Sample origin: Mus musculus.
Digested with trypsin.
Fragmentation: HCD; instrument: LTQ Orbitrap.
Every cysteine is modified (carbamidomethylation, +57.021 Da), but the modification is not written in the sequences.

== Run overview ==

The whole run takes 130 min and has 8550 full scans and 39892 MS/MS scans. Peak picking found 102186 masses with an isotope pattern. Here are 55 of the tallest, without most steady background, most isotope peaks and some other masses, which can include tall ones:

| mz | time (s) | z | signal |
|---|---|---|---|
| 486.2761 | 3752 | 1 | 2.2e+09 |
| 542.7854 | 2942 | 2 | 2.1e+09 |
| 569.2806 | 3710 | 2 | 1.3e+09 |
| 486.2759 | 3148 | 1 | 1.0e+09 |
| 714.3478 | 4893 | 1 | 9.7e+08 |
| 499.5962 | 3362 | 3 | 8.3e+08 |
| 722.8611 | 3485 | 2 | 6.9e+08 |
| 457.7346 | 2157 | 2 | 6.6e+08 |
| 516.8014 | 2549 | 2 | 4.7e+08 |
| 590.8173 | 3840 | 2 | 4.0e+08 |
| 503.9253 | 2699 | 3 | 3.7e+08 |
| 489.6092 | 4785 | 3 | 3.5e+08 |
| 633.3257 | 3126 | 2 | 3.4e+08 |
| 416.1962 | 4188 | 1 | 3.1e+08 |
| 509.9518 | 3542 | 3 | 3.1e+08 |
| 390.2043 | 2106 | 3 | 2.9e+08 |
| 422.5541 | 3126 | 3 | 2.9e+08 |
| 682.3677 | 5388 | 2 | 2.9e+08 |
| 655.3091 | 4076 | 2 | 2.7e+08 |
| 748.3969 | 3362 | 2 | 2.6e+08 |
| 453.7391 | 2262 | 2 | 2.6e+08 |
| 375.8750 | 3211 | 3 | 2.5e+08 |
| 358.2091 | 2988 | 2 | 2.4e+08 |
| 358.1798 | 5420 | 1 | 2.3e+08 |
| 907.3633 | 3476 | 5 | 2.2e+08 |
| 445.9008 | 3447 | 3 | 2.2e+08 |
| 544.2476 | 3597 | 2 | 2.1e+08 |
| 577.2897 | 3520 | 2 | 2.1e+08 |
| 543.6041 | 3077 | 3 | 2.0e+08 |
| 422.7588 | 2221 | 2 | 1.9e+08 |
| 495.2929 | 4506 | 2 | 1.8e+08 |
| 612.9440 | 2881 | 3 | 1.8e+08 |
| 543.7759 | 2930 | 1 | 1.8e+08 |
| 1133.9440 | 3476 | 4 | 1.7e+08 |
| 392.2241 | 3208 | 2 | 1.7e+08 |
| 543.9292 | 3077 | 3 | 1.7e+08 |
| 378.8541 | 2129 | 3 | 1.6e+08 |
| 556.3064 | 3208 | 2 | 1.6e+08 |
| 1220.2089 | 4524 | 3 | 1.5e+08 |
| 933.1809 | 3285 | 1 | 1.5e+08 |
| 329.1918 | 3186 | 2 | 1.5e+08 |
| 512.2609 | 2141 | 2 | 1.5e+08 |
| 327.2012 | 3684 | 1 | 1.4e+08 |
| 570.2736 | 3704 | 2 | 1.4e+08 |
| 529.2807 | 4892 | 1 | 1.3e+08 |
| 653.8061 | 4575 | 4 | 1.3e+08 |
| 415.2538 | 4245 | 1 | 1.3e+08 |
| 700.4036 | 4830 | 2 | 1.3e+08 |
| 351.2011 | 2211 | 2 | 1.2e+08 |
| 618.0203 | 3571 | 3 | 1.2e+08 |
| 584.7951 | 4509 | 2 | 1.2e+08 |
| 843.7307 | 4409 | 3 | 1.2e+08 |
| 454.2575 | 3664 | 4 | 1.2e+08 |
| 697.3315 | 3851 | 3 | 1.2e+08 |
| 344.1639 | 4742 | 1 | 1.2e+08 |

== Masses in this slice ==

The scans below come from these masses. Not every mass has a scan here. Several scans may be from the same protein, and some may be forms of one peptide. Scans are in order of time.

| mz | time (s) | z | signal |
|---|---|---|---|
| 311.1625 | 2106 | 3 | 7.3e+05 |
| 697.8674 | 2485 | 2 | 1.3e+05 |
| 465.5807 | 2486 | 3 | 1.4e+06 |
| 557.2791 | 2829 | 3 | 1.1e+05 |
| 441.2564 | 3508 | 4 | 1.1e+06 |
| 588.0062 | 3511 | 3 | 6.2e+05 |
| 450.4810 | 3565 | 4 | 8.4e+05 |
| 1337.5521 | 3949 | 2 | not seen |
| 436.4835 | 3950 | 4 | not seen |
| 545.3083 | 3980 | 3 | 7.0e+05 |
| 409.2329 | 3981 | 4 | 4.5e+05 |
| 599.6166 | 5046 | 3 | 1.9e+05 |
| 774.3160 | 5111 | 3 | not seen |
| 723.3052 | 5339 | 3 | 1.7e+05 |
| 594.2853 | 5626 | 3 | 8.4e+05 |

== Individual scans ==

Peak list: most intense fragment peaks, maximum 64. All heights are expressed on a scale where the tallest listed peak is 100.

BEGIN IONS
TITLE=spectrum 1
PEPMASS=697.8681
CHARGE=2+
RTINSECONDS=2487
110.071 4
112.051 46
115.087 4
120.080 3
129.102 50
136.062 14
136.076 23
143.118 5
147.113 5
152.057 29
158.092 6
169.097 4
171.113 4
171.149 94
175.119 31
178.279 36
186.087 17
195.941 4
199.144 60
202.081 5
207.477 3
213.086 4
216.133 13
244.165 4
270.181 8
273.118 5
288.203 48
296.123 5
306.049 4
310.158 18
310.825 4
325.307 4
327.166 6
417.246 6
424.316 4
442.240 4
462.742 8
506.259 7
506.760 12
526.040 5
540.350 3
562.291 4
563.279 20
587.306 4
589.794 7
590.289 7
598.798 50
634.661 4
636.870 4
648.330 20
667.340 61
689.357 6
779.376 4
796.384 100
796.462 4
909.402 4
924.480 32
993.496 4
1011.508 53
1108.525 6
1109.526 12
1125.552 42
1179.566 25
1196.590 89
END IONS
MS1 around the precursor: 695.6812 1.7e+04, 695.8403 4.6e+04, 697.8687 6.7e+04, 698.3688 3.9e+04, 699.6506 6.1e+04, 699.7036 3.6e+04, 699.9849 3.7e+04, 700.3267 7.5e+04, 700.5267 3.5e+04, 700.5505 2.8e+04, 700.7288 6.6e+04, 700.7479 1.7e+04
Top hit: VVANSKESYELR
Estimated probability: 99%
Assigned peaks:
136.076 immonium Y
143.118 int(VA-CO)
158.092 y1-NH3
171.113 int(VA)
171.149 a2
175.119 y1
186.087 int(AN)
199.144 b2
202.081 int(NS)
216.133 int(SK)
270.181 b3
273.118 int(ANS)
288.203 y2
417.246 y3
462.742 y7 2+
506.259 y8 2+
563.279 y9 2+
589.794 y10-H2O 2+
590.289 y10-NH3 2+
598.798 y10 2+
648.330 y11 2+
667.340 y5
689.357 parent-NH3 2+
796.384 y6
924.480 y7
993.496 y8-H2O
1011.508 y8
1108.525 y9-NH3
1125.552 y9
1179.566 y10-NH3
1196.590 y10

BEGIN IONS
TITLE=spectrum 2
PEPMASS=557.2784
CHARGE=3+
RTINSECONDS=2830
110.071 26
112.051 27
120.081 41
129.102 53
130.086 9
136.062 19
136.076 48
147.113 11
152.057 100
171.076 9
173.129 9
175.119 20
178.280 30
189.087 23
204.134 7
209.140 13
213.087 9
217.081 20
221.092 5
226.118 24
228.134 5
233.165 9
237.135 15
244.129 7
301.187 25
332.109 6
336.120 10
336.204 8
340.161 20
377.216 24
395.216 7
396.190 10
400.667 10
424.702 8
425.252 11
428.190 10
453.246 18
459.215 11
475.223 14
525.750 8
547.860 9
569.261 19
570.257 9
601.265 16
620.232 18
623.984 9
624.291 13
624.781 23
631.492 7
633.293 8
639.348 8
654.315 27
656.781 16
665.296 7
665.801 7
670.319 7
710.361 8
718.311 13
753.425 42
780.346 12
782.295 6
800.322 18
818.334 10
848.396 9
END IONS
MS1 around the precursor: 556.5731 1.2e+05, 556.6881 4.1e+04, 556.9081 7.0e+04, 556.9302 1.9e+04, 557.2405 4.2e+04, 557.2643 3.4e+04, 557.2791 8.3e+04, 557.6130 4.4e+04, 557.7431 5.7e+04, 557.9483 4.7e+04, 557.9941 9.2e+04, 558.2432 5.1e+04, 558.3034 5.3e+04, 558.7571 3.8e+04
Top hit: SEDKCPTVPQNLPGK
Estimated probability: 99%
Assigned peaks:
129.102 y1-H2O
130.086 y1-NH3
147.113 y1
189.087 a2
204.134 y2
217.081 b2
301.187 y3
332.109 b3
340.161 int(PQN)
377.216 y7 2+
400.667 b7-H2O 2+
453.246 int(PQNL)
620.232 b5
639.348 y6-NH3
753.425 y7
800.322 b7-H2O
818.334 b7

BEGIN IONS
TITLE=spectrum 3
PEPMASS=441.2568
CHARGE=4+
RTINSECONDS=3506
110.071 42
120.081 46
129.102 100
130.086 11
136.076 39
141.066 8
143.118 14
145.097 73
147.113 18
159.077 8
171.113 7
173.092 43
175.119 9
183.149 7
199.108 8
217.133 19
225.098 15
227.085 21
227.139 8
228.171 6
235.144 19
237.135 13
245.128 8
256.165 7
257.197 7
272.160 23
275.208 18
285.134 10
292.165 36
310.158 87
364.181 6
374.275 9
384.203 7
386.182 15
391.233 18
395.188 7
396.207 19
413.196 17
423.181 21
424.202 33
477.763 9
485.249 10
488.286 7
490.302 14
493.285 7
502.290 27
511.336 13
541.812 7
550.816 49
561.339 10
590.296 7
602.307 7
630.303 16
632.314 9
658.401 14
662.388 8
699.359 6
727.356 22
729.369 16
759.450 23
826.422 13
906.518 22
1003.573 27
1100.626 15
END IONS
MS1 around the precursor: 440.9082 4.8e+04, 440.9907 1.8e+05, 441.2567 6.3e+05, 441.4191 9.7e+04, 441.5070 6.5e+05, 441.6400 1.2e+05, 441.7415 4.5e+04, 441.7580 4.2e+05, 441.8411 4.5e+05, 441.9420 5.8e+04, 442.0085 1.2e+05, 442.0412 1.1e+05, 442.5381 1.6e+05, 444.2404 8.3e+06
Top hit: TAVYKVPPFTFHVKK
Estimated probability: 99%
Assigned peaks:
110.071 immonium H
120.081 immonium F
129.102 y1-H2O
130.086 y1-NH3
136.076 immonium Y
143.118 int(AV-CO)
145.097 a2
147.113 y1
171.113 int(AV)
173.092 b2
217.133 int(PF-CO)
228.171 int(KV)
237.135 int(HV)
245.128 int(PF)
257.197 y2-H2O
272.160 b3
275.208 y2
285.134 int(FH)
292.165 int(YK)
374.275 y3
384.203 int(FHV)
386.182 int(TFH)
391.233 int(VYK)
485.249 int(TFHV)
488.286 int(YKVP)
490.302 int(VYKV)
493.285 b9-H2O 2+
502.290 b9 2+
511.336 y4
541.812 y9-H2O 2+
550.816 y9 2+
590.296 int(PPFTF)
630.303 int(PFTFH)
658.401 y5
662.388 b6
727.356 int(PPFTFH)
729.369 int(PFTFHV)
906.518 y7
1003.573 b9
1100.626 y9

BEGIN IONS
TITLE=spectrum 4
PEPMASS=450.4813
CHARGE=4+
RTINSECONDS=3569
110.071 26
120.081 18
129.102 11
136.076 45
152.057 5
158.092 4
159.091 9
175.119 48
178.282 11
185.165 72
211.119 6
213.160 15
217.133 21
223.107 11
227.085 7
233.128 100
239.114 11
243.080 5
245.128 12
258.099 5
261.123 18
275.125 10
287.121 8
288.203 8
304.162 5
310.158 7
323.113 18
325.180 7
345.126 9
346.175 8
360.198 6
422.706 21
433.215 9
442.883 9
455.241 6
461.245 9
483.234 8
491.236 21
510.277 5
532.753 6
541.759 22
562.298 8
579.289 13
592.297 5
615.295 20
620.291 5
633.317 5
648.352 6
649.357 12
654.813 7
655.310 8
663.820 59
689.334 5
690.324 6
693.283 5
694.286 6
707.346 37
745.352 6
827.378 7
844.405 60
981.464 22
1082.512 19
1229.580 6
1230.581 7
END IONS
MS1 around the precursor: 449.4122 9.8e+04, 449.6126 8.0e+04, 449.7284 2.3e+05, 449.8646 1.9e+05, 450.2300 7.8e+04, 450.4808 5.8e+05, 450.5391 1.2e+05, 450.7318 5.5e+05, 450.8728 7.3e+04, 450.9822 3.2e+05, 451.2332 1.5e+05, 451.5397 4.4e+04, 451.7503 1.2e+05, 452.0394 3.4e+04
Top hit: VLPYPFTHHQQFER
Estimated probability: 99%
Assigned peaks:
110.071 immonium H
120.081 immonium F
136.076 immonium Y
158.092 y1-NH3
175.119 y1
185.165 a2
211.119 int(TH-CO)
213.160 b2
217.133 int(PF-CO)
233.128 int(PY-CO)
239.114 int(TH)
245.128 int(PF)
261.123 int(PY)
275.125 int(HH)
304.162 y2
346.175 int(PFT)
422.706 y6 2+
433.215 y3-H2O
442.883 y10 3+
483.234 int(PFTH)
491.236 y7 2+
532.753 y8-H2O 2+
541.759 y8 2+
579.289 y4
615.295 y9 2+
620.291 int(PFTHH)
654.813 y10-H2O 2+
655.310 y10-NH3 2+
663.820 y10 2+
689.334 y5-H2O
690.324 y5-NH3
707.346 y5
745.352 y11 2+
827.378 y6-NH3
844.405 y6
981.464 y7
1082.512 y8
1229.580 y9
1230.581 y9 iso1

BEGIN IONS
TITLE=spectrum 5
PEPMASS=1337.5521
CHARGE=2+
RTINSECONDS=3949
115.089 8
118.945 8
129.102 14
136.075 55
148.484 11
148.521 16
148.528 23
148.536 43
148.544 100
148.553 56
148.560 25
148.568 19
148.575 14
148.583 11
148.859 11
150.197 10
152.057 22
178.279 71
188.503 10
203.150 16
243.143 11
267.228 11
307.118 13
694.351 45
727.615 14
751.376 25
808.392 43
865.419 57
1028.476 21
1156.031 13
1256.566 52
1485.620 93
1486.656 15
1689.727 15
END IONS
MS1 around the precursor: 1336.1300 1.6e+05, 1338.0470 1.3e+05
Top hit: GSYGGGDGGYNGFGGDGGNYGGGPGYSSR[Dimethyl]
Estimated probability: 40%
Assigned peaks:
136.075 immonium Y
203.150 y1
694.351 y6
751.376 y7
808.392 y8
865.419 y9
1028.476 y10
1256.566 y13
1485.620 y16
1689.727 y18

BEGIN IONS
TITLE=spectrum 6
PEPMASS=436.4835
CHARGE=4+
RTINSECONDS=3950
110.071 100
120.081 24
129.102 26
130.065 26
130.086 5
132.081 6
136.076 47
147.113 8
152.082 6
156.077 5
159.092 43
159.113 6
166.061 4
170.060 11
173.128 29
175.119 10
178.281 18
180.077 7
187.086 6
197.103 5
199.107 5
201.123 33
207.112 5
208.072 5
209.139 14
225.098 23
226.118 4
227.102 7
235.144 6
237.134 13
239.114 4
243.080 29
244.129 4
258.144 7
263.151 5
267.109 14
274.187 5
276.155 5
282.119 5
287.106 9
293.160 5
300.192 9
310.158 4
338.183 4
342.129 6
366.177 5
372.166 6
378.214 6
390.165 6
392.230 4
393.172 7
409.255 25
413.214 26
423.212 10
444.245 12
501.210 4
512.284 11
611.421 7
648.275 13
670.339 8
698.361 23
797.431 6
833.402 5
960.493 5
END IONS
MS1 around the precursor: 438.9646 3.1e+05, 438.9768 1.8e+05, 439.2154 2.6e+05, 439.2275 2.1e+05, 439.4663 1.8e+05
Top hit: LSLKDPEYVWVHEK
Estimated probability: 99%
Assigned peaks:
110.071 immonium H
129.102 y1-H2O
130.086 y1-NH3
136.076 immonium Y
147.113 y1
159.092 immonium W
173.128 a2
199.107 int(PE-CO)
201.123 b2
207.112 y3 2+
209.139 int(VH-CO)
227.102 int(PE)
237.134 int(VH)
239.114 int(HE-CO)
244.129 int(KD)
258.144 y2-H2O
267.109 int(HE)
276.155 y2
342.129 int(DPE)
366.177 int(VHE)
390.165 int(PEY)
413.214 y3
423.212 int(WVH)
444.245 int(SLKD)
512.284 y4
698.361 y5
797.431 y6
960.493 y7

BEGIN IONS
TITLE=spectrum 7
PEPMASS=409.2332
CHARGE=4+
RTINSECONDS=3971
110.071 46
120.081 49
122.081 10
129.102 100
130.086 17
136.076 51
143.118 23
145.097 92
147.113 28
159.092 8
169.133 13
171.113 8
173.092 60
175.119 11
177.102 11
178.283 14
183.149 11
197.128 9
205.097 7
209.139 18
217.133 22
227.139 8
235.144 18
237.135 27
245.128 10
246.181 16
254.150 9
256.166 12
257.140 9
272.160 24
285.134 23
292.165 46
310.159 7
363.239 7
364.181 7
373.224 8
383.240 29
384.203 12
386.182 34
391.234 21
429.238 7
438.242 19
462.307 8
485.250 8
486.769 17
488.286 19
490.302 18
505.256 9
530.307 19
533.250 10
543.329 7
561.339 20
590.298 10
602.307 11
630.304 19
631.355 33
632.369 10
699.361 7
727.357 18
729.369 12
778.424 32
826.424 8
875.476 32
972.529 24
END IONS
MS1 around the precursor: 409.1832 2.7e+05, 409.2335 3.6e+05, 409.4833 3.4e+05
Against scan 3, this peptide measures about 128.09 Da lighter. Recurring here: scan 3's b2, b3 and y1. Moved by the same mass: that scan's y3 to 246.181 (y2 here), y4 to 383.240 (y3 here), y5 to 530.307 (y4 here), y7 to 778.424 (y6 here), y9 to 972.529 (y8 here).
Top hit: TAVYKVPPFTFHVK
Estimated probability: 99%
Assigned peaks:
110.071 immonium H
120.081 immonium F
129.102 y1-H2O
130.086 y1-NH3
136.076 immonium Y
143.118 int(AV-CO)
145.097 a2
147.113 y1
169.133 int(VP-CO)
171.113 int(AV)
173.092 b2
197.128 int(VP)
209.139 int(HV-CO)
217.133 int(PF-CO)
237.135 int(HV)
245.128 int(PF)
246.181 y2
254.150 b3-H2O
257.140 int(FH-CO)
272.160 b3
285.134 int(FH)
292.165 int(YK)
383.240 y3
384.203 int(FHV)
386.182 int(TFH)
391.234 int(VYK)
429.238 y7-H2O 2+
438.242 y7 2+
485.250 int(TFHV)
486.769 y8 2+
488.286 int(YKVP)
490.302 int(VYKV)
530.307 y4
533.250 int(FTFH)
590.298 int(PPFTF)
630.304 int(PFTFH)
631.355 y5
727.357 int(PPFTFH)
729.369 int(PFTFHV)
778.424 y6
875.476 y7
972.529 y8

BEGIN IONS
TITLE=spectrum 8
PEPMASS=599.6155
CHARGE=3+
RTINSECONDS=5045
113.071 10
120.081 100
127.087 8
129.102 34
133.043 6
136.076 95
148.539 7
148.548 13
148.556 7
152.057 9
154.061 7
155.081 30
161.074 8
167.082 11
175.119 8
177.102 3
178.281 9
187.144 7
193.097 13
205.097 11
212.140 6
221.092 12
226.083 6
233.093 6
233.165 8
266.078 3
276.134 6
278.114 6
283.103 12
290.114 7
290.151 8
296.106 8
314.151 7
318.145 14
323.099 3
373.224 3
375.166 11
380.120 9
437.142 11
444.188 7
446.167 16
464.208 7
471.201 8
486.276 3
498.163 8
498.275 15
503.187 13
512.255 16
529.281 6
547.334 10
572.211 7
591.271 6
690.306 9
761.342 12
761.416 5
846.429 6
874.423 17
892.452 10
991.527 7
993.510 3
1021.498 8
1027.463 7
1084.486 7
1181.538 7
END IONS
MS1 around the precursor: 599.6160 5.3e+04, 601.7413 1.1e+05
Top hit: FGTICYVMM[Oxidation]MPFKR
Estimated probability: 20%
Other possibilities: FGTICYVM[Oxidation]MMPFKR (20%); FGTICYVMMM[Oxidation]PFKR (15%)
Localization is not certain.
Assigned peaks, taking the likeliest candidate:
120.081 immonium F
133.043 immonium C(cam)
136.076 immonium Y
175.119 y1
177.102 a2
205.097 b2
373.224 int(PFK)
547.334 y4
761.416 y6-CH4SO
892.452 y7-CH4SO
991.527 y8-CH4SO

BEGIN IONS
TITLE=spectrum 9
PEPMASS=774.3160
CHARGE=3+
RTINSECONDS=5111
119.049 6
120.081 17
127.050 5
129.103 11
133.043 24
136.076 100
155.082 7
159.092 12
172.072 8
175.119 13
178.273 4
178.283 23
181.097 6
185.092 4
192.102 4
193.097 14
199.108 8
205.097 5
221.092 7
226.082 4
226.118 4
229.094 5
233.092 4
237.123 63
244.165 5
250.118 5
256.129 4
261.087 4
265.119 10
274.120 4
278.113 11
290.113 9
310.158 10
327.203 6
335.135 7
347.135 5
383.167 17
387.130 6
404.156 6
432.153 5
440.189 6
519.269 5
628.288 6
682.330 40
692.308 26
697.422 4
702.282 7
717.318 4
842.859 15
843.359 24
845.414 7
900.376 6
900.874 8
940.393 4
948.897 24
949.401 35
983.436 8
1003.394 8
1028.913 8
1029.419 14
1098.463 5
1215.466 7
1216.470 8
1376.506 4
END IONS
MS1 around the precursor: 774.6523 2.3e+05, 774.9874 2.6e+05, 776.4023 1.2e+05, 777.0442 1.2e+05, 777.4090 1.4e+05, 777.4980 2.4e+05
Top hit: TYCPDWDERDWDYGTWR
Estimated probability: 99%
Assigned peaks:
133.043 immonium C(cam)
136.076 immonium Y
159.092 immonium W
175.119 y1
193.097 int(YG-CO)
221.092 int(YG)
237.123 a2
265.119 b2
519.269 y4
682.330 y5
692.308 y10 2+
842.859 y12 2+
843.359 y12 2+ iso1
900.376 y13 2+
900.874 y13 2+ iso1
940.393 y14-NH3 2+
948.897 y14 2+
949.401 y14 2+ iso1
983.436 y7
1028.913 y15 2+
1029.419 y15 2+ iso1
1098.463 y8

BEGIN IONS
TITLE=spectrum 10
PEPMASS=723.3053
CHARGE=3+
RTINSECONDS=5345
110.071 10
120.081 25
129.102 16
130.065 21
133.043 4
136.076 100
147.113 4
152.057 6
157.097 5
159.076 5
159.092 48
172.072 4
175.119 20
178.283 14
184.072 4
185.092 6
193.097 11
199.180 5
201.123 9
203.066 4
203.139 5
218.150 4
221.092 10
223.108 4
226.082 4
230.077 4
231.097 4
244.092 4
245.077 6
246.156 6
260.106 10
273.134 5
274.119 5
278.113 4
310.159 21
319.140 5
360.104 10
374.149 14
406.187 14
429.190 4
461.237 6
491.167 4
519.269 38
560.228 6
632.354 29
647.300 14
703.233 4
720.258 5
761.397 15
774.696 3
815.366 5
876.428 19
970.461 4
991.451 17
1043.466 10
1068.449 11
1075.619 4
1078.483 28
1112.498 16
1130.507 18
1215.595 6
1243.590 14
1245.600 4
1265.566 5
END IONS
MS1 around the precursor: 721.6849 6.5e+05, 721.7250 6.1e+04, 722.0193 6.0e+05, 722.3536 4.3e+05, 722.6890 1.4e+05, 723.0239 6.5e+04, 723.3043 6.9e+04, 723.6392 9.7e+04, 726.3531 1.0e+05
Top hit: MQNWCPSWSDDEIICAR
Estimated probability: 99%
Assigned peaks:
133.043 immonium C(cam)
159.092 immonium W
175.119 y1
246.156 y2
260.106 b2
360.104 int(DDE)
374.149 b3
406.187 y3
429.190 int(QNW)
519.269 y4
560.228 b4
632.354 y5
703.233 b5-NH3
720.258 b5
761.397 y6
876.428 y7
991.451 y8
1078.483 y9

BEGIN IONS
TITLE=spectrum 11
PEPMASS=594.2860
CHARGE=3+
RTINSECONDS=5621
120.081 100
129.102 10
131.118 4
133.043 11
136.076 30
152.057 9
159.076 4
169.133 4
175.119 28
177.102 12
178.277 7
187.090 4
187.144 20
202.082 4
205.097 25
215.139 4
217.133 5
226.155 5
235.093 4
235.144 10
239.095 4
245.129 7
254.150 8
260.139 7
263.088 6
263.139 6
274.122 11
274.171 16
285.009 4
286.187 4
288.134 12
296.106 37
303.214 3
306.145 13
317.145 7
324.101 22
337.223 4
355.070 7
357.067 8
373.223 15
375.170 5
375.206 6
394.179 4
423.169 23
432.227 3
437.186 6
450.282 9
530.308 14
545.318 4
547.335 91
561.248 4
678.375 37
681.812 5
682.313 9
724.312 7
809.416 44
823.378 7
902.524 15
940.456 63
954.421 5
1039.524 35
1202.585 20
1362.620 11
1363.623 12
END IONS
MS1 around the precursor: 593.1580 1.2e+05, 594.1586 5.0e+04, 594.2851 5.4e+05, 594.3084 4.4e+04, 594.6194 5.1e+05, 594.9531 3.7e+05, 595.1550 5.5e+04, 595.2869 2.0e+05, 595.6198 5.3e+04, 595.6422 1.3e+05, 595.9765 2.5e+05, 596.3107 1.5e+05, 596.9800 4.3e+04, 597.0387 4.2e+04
Top hit: FGTICYVMMMPFKR
Estimated probability: 99%
Assigned peaks:
120.081 immonium F
133.043 immonium C(cam)
136.076 immonium Y
159.076 int(GT)
175.119 y1
177.102 a2
187.144 int(TI-CO)
205.097 b2
215.139 int(TI)
217.133 y3-NH3 2+
235.093 int(MM-CO)
235.144 int(YV-CO)
245.129 int(PF)
263.088 int(MM)
263.139 int(YV)
274.122 int(IC)
274.171 y4 2+
286.187 y2-NH3
288.134 b3-H2O
296.106 int(CY-CO)
303.214 y2
306.145 b3
324.101 int(CY)
373.223 int(PFK)
375.170 int(TIC)
394.179 int(YVM)
423.169 int(CYV)
437.186 int(ICY)
450.282 y3
530.308 y4-NH3
547.335 y4
561.248 b5-H2O
678.375 y5
681.812 y10 2+
724.312 b6-H2O
809.416 y6
823.378 b7-H2O
940.456 y7
954.421 b8-H2O
1039.524 y8
1202.585 y9
1362.620 y10
1363.623 y10 iso1

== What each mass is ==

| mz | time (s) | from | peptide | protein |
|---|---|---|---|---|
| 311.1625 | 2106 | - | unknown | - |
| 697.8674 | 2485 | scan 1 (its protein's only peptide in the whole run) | VVANSKESYELR | Rpl22 (rests on one peptide) |
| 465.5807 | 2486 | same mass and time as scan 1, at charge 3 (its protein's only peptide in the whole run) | VVANSKESYELR | Rpl22 (rests on one peptide) |
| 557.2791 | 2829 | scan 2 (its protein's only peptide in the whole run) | SEDKCPTVPQNLPGK | Isg20l2 (rests on one peptide) |
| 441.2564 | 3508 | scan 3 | TAVYKVPPFTFHVKK | Cavin1 |
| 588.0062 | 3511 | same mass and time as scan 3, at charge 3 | TAVYKVPPFTFHVKK | Cavin1 |
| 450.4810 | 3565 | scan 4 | VLPYPFTHHQQFER | Utp14a |
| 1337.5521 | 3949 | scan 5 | GSYGGGDGGYNGFGGDGGNYGGGPGYSSR[Dimethyl] (only a guess) | Hnrnpa3, if the peptide is right |
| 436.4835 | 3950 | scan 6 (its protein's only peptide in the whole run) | LSLKDPEYVWVHEK | Ddx10 (rests on one peptide) |
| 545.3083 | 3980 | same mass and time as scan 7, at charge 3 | TAVYKVPPFTFHVK | Cavin1 |
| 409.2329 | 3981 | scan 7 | TAVYKVPPFTFHVK | Cavin1 |
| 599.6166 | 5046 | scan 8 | FGTICYVMM[Oxidation]MPFKR (only a guess) | Hnrnpll, if the peptide is right |
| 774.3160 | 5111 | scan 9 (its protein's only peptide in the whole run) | TYCPDWDERDWDYGTWR | Clk1 (rests on one peptide) |
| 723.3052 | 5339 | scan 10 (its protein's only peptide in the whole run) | MQNWCPSWSDDEIICAR | Eif2a (rests on one peptide) |
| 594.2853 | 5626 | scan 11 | FGTICYVMMMPFKR | Hnrnpll |

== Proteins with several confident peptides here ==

- Scans 3 and 7: 2 peptides of Caveolae-associated protein 1 (Cavin1, O54724). These scans cover residues 315-329 of its 392 residues.